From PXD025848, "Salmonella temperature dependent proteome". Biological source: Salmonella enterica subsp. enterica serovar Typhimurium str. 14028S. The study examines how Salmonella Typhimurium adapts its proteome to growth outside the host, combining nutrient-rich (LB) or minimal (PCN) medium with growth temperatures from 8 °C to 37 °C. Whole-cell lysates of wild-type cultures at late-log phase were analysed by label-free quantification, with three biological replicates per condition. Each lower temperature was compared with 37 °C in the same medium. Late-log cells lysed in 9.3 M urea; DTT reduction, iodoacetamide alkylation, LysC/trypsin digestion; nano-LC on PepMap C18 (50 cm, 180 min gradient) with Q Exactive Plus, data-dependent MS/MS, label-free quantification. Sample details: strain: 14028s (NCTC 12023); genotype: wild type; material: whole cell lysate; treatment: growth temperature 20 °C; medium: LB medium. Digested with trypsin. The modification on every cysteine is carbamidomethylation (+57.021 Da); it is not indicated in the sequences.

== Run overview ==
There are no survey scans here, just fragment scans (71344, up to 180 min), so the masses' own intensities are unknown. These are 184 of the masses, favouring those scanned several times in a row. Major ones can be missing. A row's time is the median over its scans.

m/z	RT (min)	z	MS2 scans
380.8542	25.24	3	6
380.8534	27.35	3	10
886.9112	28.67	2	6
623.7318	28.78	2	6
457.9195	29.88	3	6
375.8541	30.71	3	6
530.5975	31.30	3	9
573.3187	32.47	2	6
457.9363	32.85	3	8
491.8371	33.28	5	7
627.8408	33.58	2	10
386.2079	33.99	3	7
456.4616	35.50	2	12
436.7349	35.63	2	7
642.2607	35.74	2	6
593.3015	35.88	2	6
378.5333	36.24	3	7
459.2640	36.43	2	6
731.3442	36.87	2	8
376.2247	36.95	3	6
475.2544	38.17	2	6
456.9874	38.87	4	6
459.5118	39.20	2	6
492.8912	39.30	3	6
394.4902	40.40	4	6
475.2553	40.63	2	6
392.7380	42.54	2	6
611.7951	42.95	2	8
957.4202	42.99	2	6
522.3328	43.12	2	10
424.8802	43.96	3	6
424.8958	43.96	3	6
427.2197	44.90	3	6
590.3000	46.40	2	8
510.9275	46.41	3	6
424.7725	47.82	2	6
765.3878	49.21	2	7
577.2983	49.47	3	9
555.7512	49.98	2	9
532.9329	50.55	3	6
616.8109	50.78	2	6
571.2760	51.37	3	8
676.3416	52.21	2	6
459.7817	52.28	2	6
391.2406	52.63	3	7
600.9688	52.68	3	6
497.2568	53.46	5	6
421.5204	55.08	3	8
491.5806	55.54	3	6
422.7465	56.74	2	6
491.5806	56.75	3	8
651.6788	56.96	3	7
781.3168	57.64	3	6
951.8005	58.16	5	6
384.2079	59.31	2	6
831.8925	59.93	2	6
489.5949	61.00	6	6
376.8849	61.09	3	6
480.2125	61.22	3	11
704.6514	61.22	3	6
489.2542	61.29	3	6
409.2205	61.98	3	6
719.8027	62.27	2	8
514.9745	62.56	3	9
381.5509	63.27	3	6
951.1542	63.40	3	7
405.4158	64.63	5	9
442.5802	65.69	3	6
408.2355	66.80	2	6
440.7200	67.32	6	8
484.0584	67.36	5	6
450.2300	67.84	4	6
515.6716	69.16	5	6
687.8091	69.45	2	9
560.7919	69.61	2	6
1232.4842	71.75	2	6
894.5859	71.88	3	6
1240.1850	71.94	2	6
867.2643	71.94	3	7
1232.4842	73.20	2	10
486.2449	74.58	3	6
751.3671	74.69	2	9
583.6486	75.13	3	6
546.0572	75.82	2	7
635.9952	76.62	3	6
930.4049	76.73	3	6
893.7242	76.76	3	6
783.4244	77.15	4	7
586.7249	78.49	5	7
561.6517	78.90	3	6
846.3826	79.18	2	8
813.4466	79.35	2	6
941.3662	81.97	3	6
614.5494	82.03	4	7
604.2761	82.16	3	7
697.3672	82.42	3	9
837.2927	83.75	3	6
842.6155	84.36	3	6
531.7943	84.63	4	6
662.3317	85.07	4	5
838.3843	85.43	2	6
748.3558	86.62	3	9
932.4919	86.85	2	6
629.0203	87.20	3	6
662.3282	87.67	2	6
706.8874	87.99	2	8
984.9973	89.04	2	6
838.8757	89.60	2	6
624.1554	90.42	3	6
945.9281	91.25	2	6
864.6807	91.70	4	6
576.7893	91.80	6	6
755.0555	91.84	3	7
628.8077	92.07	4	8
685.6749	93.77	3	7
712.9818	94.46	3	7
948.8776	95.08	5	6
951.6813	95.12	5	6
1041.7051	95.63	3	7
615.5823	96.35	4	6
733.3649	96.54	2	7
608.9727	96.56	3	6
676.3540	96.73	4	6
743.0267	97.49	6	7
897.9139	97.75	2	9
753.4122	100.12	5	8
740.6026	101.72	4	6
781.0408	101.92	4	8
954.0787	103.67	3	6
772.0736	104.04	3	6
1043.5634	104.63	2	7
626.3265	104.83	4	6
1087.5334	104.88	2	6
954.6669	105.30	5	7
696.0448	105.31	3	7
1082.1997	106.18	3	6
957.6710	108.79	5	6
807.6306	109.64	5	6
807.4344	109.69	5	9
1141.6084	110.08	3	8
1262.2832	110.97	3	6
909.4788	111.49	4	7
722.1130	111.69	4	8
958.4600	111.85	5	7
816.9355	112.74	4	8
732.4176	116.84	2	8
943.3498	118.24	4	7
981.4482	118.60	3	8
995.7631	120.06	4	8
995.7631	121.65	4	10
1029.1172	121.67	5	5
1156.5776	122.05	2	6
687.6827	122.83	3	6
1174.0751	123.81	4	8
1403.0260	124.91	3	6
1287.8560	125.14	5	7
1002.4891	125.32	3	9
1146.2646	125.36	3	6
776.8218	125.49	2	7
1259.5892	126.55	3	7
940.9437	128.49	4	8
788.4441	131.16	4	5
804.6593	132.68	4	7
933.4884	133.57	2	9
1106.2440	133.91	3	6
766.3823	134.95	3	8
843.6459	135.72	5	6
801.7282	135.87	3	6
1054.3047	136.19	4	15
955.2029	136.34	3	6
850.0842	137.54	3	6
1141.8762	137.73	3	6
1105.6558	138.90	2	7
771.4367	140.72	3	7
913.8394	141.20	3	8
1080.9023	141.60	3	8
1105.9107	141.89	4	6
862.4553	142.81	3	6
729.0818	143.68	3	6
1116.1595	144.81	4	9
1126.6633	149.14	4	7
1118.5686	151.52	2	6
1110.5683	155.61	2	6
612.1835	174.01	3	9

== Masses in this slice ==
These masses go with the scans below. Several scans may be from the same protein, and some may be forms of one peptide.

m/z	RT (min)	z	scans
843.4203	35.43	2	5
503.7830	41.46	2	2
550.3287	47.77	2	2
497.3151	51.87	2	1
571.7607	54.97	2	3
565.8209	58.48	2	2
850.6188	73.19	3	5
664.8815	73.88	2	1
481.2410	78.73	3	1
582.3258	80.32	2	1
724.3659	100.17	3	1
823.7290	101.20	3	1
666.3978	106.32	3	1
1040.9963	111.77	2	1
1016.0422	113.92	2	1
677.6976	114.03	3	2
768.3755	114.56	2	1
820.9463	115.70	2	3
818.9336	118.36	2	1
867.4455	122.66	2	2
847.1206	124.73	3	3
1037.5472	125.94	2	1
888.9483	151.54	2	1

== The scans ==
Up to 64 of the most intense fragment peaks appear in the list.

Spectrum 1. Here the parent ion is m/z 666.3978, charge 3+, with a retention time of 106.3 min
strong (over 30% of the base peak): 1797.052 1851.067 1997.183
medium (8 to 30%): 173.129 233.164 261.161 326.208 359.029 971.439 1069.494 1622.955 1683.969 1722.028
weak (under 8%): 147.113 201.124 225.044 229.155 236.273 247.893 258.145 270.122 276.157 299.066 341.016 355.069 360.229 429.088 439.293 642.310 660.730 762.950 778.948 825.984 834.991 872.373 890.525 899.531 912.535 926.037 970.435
Peak annotations: parent 1997.183, y15 1797.052, b16 1851.067, b15 1722.028, b14 1622.955, y14 1683.969, a2 173.129, b2 201.124, b16++ 926.037, y1 147.113, y2-H2O 258.145, y15-NH3++ 890.525, y2 276.157
Putative peptide: SILSELVRQDRLIVVEK
Confidence: 90%
Source protein: Large ribosomal subunit protein uL4 (rplD, P60726)

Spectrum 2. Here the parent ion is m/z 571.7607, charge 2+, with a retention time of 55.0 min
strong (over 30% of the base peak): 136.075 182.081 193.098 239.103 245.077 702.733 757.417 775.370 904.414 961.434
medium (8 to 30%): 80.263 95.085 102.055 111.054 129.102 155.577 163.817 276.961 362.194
Peak annotations: immonium Y 136.075, y1 182.081, y2 239.103, b8 904.414, b9 961.434, b7 775.370, immonium E 102.055
Putative peptide: FRPDTASEGY
Confidence: 90%
Source protein: 3',5'-cyclic adenosine monophosphate phosphodiesterase CpdA (icc, A0A0F6B6W2)

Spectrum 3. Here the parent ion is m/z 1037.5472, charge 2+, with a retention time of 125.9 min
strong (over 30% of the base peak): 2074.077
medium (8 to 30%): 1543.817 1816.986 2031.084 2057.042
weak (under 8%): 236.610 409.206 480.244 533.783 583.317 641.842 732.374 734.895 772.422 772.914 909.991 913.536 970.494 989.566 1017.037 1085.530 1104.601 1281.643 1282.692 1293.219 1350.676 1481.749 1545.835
Peak annotations: parent 2074.077, y17 1816.986, y15-H2O 1543.817, b10 1085.530, y9 989.566, y4 480.244, y3 409.206, b12 1281.643, b9 970.494, b14 1481.749, y10 1104.601, b14-H2O++ 732.374, b13-H2O 1350.676
Putative peptide: (carb)-VDVRDATGIDPVSLIAFDK
Confidence: 35%
Other possibilities: none of these (prob. 65%)
Source protein: Large ribosomal subunit protein uL4 (rplD, P60726), if the peptide is right

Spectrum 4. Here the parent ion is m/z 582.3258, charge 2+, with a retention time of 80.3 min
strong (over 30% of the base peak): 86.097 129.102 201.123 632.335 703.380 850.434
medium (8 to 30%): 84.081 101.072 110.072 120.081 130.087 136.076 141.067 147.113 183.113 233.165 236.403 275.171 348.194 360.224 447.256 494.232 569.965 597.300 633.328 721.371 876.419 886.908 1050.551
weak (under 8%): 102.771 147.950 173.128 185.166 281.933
Peak annotations: immonium L/I 86.097, y8 703.380, y9 850.434, y1-H2O 129.102, y7 632.335, b2 201.123, y11 1050.551, immonium K-NH3 84.081, immonium F 120.081, immonium Q 101.072, y5 447.256, y1-NH3 130.087, y1 147.113, b2-H2O 183.113, y4 360.224, int SIF 348.194, a2 173.128
Putative peptide: ISIFAGQSGVGK
Confidence: 99%
Source protein: Small ribosomal subunit biogenesis GTPase RsgA (rsgA, Q8ZKB0)

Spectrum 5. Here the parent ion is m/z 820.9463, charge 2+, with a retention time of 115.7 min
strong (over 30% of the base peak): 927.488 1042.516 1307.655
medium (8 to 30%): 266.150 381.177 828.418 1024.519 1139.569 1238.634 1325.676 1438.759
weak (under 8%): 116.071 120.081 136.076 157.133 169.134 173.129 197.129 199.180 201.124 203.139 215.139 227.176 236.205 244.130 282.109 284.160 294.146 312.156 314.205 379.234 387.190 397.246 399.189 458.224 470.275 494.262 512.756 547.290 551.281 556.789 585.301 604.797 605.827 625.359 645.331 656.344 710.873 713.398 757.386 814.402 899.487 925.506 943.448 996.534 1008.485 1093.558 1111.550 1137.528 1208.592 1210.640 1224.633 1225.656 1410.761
Peak annotations: b10 1042.516, b13-H2O 1307.655, b9 927.488, int PVS-H2O 266.150, b14 1438.759, b13 1325.676, b12 1238.634, b11 1139.569, b10-H2O 1024.519, int PV-CO 169.134, y2 203.139, a14 1410.761, int PVS 284.160, int SL 201.124, b10-H2O++ 512.756, b14-H2O++ 710.873, b7 757.386, b8 814.402, a12 1210.640, int DPV 312.156, int PV 197.129, int LI 227.176, int LI-CO 199.180, int PVSL 397.246, b5 585.301, b6 656.344, b8-NH3++ 399.189, b4 470.275, int SLI 314.205, int SL-CO 173.129, int TGID 387.190
Putative peptide: VDVRDATGIDPVSLIA
Confidence: 99%
Source protein: Large ribosomal subunit protein uL4 (rplD, P60726)

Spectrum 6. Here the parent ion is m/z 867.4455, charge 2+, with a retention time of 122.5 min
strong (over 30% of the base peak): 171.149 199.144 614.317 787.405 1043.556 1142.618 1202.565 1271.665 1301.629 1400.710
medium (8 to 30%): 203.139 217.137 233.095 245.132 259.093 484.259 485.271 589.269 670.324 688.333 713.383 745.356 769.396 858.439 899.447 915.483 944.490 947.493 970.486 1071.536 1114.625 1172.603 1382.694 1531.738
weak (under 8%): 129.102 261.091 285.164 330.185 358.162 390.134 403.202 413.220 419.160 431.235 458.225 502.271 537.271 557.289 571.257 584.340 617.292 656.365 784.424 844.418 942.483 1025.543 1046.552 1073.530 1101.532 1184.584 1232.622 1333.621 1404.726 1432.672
Peak annotations: b13 1400.710, b10 1043.556, b12 1271.665, b2 199.144, b11 1142.618, a2 171.149, b8 787.405, b7 688.333, y2 203.139, b13-H2O 1382.694, a11 1114.625, b8-H2O 769.396, int EE 259.093, b9 915.483, b5-H2O 484.259, int ML-CO 217.137, b7-H2O 670.324, parent-H2O++ 858.439, b14 1531.738, int ML 245.132, int MT 233.095, y8 947.493, int KQVE 485.271, int EM 261.091, b3 330.185, b4 431.235, int EEM 390.134, b6 617.292, y9 1046.552, b5 502.271, int VEE 358.162, b10-H2O 1025.543, y13 1404.726, int MTAD 419.160, b4-H2O 413.220, int VMTA 403.202, y11 1232.622
Putative peptide: VVMTADAVKQVEEMLA
Confidence: 99%
Source protein: Large ribosomal subunit protein uL4 (rplD, P60726)

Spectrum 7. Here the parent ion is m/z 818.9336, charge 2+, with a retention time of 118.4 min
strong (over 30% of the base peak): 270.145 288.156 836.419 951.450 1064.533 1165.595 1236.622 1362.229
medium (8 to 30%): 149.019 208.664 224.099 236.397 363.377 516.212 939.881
Peak annotations: y10 1236.622, y7 951.450, y9 1165.595, y6 836.419, y8 1064.533, b3-H2O 270.145, b3 288.156
Putative peptide: SSLLATLDYLEQQR
Confidence: 90%
Source protein: Flagella synthesis protein FlgN (flgN, P0A1J7)

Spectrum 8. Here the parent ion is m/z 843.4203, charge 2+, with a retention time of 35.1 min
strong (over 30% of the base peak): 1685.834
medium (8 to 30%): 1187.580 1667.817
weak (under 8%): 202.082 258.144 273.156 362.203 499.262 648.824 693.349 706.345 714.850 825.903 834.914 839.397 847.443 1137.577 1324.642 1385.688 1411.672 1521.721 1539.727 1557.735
Peak annotations: parent 1685.834, b12 1187.580, b15 1539.727, y4 499.262, b13 1324.642, b15-H2O 1521.721, b14 1411.672, y3 362.203, y12 1385.688, b9 847.443, y10 1137.577, y12++ 693.349, y7 839.397, b14++ 706.345, parent-NH3++ 834.914, y2-NH3 258.144, b3 202.082
Putative peptide: SGGVTFAARPQDHSQK
Confidence: 99%
Source protein: Large ribosomal subunit protein uL4 (rplD, P60726)

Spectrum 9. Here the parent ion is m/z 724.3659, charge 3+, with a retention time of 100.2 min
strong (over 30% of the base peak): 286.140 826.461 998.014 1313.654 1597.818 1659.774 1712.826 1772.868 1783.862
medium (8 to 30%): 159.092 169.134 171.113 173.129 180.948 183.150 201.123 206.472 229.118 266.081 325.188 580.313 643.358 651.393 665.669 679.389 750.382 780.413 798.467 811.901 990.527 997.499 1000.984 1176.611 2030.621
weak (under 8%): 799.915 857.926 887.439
Peak annotations: y14 1659.774, y15 1772.868, y11 1313.654, b3 286.140, b2 171.113, y13++ 750.382, y17++ 1000.984
Putative peptide: AVDLLCSVACDSVTYRITK
Confidence: 90%
Source protein: Peptidase B (pepB, Q9RF52)

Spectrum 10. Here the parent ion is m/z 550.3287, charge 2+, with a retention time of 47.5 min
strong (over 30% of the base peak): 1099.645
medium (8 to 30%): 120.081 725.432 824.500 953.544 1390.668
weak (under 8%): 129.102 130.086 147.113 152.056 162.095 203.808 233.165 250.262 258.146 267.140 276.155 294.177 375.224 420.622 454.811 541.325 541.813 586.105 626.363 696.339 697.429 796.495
Against scan 1, this peptide measures about 897.53 Da lighter. Shared peaks include scan 1's y1 and y2. Shifted by that mass: that scan's b14 to 725.432 (b6 here), b15 to 824.500 (b7 here), b16 to 953.544 (b8 here).
Peak annotations: parent 1099.645, b7 824.500, b8 953.544, b6 725.432, parent-NH3++ 541.813, y2-H2O 258.146, y1-H2O 129.102, y1-NH3 130.086, parent-H2O++ 541.325, b5 626.363, y1 147.113, y2 276.155, y3 375.224
Putative peptide: QDRLIVVEK
Confidence: 90%
Source protein: Large ribosomal subunit protein uL4 (rplD, P60726)

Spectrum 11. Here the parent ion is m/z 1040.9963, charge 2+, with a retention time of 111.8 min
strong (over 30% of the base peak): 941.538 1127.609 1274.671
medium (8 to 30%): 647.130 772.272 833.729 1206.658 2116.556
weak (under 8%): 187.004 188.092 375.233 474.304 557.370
Peak annotations: y9 941.538, y12 1274.671, y11 1127.609, y3 375.233, y4 474.304
Putative peptide: ADYDDNLFGEPAEGIVISR
Confidence: 90%
Source protein: Small ribosomal subunit biogenesis GTPase RsgA (rsgA, Q8ZKB0)

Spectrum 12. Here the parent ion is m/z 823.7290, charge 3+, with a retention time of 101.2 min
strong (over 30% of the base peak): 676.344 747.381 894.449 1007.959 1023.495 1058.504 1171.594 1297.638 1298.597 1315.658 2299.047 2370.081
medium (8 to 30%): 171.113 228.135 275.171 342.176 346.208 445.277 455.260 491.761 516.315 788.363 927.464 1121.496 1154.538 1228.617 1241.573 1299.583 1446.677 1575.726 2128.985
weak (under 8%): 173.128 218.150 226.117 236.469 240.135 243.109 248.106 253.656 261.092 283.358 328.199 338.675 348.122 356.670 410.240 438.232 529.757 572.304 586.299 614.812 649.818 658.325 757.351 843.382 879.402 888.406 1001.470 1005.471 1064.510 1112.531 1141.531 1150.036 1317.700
Peak annotations: y22 2299.047, y9 894.449, y10 1023.495, y8 747.381, y23 2370.081, y7 676.344, y19++ 1007.959, b11 1171.594, b10 1058.504, y13 1298.597, b13 1315.658, b13-H2O 1297.638, y4 346.208, b12 1228.617, y11 1154.538, b9 927.464, b2 171.113, y6 516.315, y5 445.277, b4 342.176, y3 275.171, b15 1575.726, y12 1241.573, b14 1446.677, b5 455.260, b15++ 788.363, b3 228.135, y22-NH3++ 1141.531, y20++ 1064.510, b13++ 658.325, b17-H2O++ 888.406, int ME 261.092, b13-NH3++ 649.818, y21-H2O++ 1112.531, b11++ 586.299, y7++ 338.675, y10-H2O 1005.471, b5-NH3 438.232, int AGN 243.109, y22++ 1150.036, b12++ 614.812, y2 218.150, b10++ 529.757, y4-H2O 328.199, int SME 348.122
Putative peptide: VAGNISNRDMLGSMEFACAVAGAK
Confidence: 99%
Source protein: Carbonic anhydrase (STM14_5569, A0A0F6AW58)

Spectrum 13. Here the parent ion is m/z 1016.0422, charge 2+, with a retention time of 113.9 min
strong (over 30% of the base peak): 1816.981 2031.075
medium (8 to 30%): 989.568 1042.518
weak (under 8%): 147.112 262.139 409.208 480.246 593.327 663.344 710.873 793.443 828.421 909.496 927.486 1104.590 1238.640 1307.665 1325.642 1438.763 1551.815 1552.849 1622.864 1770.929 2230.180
Relative to scan 5, the neutral mass is about 390.19 Da heavier. Recurring here: scan 5's b9, b10, b12 and b14. Shifted by that mass: scan 5's y2 to 593.327 (y5 here).
Peak annotations: parent 2031.075, y17 1816.981, b10 1042.518, y9 989.568, y4 480.246, b13-H2O 1307.665, b14 1438.763, b12 1238.640, y3 409.208, b15 1551.815, b16 1622.864, b9 927.486, y5 593.327, y7 793.443, y2 262.139, b14-H2O++ 710.873, y10 1104.590, b13++ 663.344, y1 147.112
Putative peptide: VDVRDATGIDPVSLIAFDK
Confidence: 99%
Source protein: Large ribosomal subunit protein uL4 (rplD, P60726)

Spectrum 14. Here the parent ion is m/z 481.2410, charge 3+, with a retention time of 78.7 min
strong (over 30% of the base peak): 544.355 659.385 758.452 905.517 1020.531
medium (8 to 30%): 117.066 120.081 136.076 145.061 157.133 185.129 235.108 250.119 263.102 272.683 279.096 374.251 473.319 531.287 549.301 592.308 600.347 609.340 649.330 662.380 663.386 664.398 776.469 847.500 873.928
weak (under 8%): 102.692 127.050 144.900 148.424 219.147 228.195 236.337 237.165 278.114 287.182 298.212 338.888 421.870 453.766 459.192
Peak annotations: y6 659.385, y8 905.517, y7 758.452, y5 544.355, immonium F 120.081, y3 374.251, immonium Y 136.076, y4 473.319, y10++ 592.308, int DF-CO 235.108, a2 117.066, int NY-CO 250.119, b2 145.061, y5++ 272.683, int YD 279.096, int DF 263.102, y11++ 649.330, int NY 278.114, y4++ 237.165, b2-H2O 127.050
Putative peptide: GSNYDFVDAVARK
Confidence: 99%
Source protein: Carbonic anhydrase (STM14_5569, A0A0F6AW58)

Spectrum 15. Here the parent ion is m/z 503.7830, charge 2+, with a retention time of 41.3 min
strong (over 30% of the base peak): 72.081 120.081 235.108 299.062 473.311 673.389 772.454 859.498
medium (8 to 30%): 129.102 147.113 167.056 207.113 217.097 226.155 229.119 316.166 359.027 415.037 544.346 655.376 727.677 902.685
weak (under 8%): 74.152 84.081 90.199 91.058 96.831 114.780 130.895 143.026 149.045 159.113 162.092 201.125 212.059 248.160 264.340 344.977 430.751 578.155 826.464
Peak annotations: y7 772.454, y6 673.389, immonium F 120.081, y8 859.498, y4 473.311, b2 235.108, immonium V 72.081, y5 544.346, a2 207.113, int PK 226.155, y6-H2O 655.376, b3-H2O 316.166, b2-H2O 217.097, y1 147.113, y1-H2O 129.102, int VE 229.119, int VE-CO 201.125, immonium K-NH3 84.081, y2 248.160
Putative peptide: FSVEAPKTK
Confidence: 99%
Source protein: Large ribosomal subunit protein uL4 (rplD, P60726)

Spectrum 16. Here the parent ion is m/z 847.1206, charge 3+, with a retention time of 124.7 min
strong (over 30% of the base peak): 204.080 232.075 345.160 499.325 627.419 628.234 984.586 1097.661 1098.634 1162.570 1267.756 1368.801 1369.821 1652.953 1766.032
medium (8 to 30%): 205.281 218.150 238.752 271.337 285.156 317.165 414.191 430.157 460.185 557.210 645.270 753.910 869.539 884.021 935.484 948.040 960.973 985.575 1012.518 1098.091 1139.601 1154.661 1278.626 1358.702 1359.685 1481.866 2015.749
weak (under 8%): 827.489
Peak annotations: y5 499.325, b2 232.075, y16 1652.953, y17 1766.032, y12 1267.756, a2 204.080, y10 1097.661, y13 1368.801, y9 984.586, b3 345.160, y6 627.419, b6-NH3 628.234, y21++ 1098.091, b4 460.185, y18++ 948.040, y14 1481.866, y22++ 1154.661, y8 869.539, int DNAE 430.157, b19-NH3++ 1012.518, b6 645.270, int LGN 285.156, y2 218.150, a3 317.165, b5-NH3 557.210
Putative peptide: CAIDNAELGNLTGLLDEIKPAIAK
Confidence: 99%
Source protein: Carbonic anhydrase (STM14_5569, A0A0F6AW58)

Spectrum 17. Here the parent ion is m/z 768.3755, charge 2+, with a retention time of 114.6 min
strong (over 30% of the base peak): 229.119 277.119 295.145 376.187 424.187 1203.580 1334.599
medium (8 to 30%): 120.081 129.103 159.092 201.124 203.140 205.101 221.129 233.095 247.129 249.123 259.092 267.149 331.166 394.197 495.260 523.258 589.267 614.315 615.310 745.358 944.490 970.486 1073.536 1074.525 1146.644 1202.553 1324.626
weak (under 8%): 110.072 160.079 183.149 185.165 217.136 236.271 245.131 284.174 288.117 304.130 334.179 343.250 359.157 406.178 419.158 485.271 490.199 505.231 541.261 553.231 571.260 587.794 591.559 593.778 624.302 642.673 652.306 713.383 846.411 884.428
Relative to scan 6, this peptide measures about 198.14 Da lighter. The peaks in common include scan 6's y2. Moved by the same mass: that scan's b4 to 233.095 (b2 here), b5 to 304.130 (b3 here), b6 to 419.158 (b4 here), b7 to 490.199 (b5 here), b8 to 589.267 (b6 here).
Peak annotations: y2 203.140, b11 1202.553, b2 233.095, b9 944.490, b6 589.267, a2 205.101, b10 1073.536, b5 490.199, b6-H2O 571.260, b4 419.158, y3 334.179, b3 304.130
Putative peptide: MTADAVKQVEEMLA
Confidence: 90%
Source protein: Large ribosomal subunit protein uL4 (rplD, P60726)

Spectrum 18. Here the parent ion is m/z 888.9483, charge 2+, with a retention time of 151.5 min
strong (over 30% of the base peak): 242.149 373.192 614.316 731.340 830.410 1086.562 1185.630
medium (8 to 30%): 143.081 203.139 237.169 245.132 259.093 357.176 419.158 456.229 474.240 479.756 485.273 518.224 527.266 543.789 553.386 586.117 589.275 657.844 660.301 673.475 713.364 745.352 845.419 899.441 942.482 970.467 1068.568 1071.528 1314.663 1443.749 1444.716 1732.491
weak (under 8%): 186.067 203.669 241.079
Against scan 6, this peptide measures about 43.01 Da heavier. The peaks in common include scan 6's y2. Moved by the same mass: scan 6's b2 to 242.149, b3 to 373.192, b4 to 474.240, b6 to 660.301, b7 to 731.340.
Peak annotations: b10 1086.562, b11 1185.630, b7 731.340, b8 830.410, b2 242.149, b3 373.192, b1 143.081, b12 1314.663, b10++ 543.789, b6 660.301, b5-H2O 527.266, b4 474.240, b4-H2O 456.229, y2 203.139, int KQVE 485.273, int EE 259.093, int ML 245.132, b12++ 657.844, int MTAD 419.158, b9++ 479.756, b13-H2O++ 713.364, int QVE 357.176
Putative peptide: (carb)-VVMTADAVKQVEEMLA
Confidence: 90%
Source protein: Large ribosomal subunit protein uL4 (rplD, P60726)

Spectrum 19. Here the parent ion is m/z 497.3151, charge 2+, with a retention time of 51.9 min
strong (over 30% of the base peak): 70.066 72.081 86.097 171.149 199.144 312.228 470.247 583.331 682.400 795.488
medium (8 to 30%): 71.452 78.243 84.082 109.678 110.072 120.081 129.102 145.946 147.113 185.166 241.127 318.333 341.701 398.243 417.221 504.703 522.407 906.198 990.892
Peak annotations: y7 795.488, y5 583.331, immonium V 72.081, y6 682.400, a2 171.149, b2 199.144, immonium L/I 86.097, y4 470.247, b3 312.228, immonium H 110.072, y7++ 398.243, y6++ 341.701
Putative peptide: VVLVIGHTR
Confidence: 99%
Source protein: Carbonic anhydrase (STM14_5569, A0A0F6AW58)

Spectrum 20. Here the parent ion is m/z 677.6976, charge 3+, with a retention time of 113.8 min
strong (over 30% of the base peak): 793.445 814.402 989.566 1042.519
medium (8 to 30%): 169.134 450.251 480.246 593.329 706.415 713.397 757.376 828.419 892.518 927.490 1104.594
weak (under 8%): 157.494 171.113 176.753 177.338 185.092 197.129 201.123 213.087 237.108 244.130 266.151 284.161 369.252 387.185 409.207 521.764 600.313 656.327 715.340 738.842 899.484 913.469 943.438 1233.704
The same neutral mass as scan 13, in a different charge state and at about the same time. The peaks in common include that scan's b9, b10, y3, y4, y5, y7, y9 and y10.
Peak annotations: y9 989.566, b10 1042.519, y7 793.445, b8 814.402, b9 927.490, y4 480.246, y5 593.329, int PV-CO 169.134, y8 892.518, y6 706.415, y10 1104.594, b7 757.376, b10++ 521.764, y3 409.207, int DP-CO 185.092, int PVS-H2O 266.151, b6 656.327, int PVS 284.161, int PV 197.129, y2-H2O 244.130, int TGID 387.185, int GI 171.113, int DP 213.087, int SL 201.123
Putative peptide: VDVRDATGIDPVSLIAFDK
Confidence: 99%
Source protein: Large ribosomal subunit protein uL4 (rplD, P60726)

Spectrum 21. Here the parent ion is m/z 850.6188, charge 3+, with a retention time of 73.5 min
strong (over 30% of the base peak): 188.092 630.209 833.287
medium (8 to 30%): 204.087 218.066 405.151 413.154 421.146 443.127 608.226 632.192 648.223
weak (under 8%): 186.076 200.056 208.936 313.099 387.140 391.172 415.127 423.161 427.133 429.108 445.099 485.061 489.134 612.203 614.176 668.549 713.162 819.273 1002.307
Peak annotations: no assignments
Putative peptide: no reliable match

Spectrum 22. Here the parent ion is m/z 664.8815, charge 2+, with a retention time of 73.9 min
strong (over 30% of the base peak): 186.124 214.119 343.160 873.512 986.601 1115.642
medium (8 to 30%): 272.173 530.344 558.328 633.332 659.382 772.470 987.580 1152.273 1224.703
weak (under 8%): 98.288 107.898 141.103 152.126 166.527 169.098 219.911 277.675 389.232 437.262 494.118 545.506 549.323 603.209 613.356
Peak annotations: y9 1115.642, y7 873.512, a2 186.124, y8 986.601, b2 214.119, b3 343.160, y6 772.470, y5 659.382, y9++ 558.328, y4 530.344, y7++ 437.262, y9-H2O++ 549.323
Putative peptide: NVELTIENIRK
Confidence: 99%
Source protein: Carbonic anhydrase (STM14_5569, A0A0F6AW58)

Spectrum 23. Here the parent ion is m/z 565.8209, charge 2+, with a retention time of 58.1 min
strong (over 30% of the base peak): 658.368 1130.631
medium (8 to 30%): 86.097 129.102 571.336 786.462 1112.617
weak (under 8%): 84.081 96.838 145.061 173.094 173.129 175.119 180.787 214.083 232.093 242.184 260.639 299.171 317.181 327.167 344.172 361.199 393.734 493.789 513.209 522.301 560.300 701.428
Peak annotations: parent 1130.631, y5 658.368, y6 786.462, y4 571.336, immonium L/I 86.097, b3 232.093, y9++ 522.301, y1 175.119, y6++ 393.734, b3-H2O 214.083, y2-NH3 344.172, immonium K-NH3 84.081, y8++ 493.789, b4-H2O 327.167, b6 560.300, y2 361.199, b2 145.061, int IK 242.184
Putative peptide: SGSIKSPIWR
Confidence: 99%
Source protein: Large ribosomal subunit protein uL4 (rplD, P60726)

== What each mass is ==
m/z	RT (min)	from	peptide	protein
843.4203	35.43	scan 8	SGGVTFAARPQDHSQK	rplD
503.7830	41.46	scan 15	FSVEAPKTK	rplD
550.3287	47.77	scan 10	QDRLIVVEK	rplD
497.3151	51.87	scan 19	VVLVIGHTR	Carbonic anhydrase (A0A0F6AW58)
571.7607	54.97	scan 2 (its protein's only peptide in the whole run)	FRPDTASEGY	icc (rests on one peptide)
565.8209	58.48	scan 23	SGSIKSPIWR	rplD
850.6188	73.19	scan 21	no label	-
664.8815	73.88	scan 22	NVELTIENIRK	Carbonic anhydrase (A0A0F6AW58)
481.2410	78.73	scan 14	GSNYDFVDAVARK	Carbonic anhydrase (A0A0F6AW58)
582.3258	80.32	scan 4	ISIFAGQSGVGK	rsgA
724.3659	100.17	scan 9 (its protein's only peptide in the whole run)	AVDLLCSVACDSVTYRITK	pepB (rests on one peptide)
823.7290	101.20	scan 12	VAGNISNRDMLGSMEFACAVAGAK	Carbonic anhydrase (A0A0F6AW58)
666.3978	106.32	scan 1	SILSELVRQDRLIVVEK	rplD
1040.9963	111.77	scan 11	ADYDDNLFGEPAEGIVISR	rsgA
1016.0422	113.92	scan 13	VDVRDATGIDPVSLIAFDK	rplD
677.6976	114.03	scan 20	VDVRDATGIDPVSLIAFDK	rplD
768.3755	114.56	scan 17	MTADAVKQVEEMLA	rplD
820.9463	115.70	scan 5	VDVRDATGIDPVSLIA	rplD
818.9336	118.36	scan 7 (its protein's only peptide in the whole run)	SSLLATLDYLEQQR	flgN (rests on one peptide)
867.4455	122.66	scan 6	VVMTADAVKQVEEMLA	rplD
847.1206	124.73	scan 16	CAIDNAELGNLTGLLDEIKPAIAK	Carbonic anhydrase (A0A0F6AW58)
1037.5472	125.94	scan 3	(carb)-VDVRDATGIDPVSLIAFDK (only a guess)	rplD, if the peptide is right
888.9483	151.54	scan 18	(carb)-VVMTADAVKQVEEMLA	rplD

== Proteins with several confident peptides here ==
- Scans 1, 5, 6, 8, 10, 13, 15, 17, 18, 20 and 23: 9 peptides of Large ribosomal subunit protein uL4 (rplD, P60726). These scans cover residues 70-95, 107-132 and 167-201 of its 201 residues. Scan 3 may belong here too.
- Scans 4 and 11: 2 peptides of Small ribosomal subunit biogenesis GTPase RsgA (rsgA, Q8ZKB0). These scans cover residues 29-47 and 209-220 of its 350 residues.
- Scans 12, 14, 16, 19 and 22: 5 peptides of Carbonic anhydrase (STM14_5569, A0A0F6AW58). These scans cover residues 120-152, 158-181 and 190-213 of its 246 residues.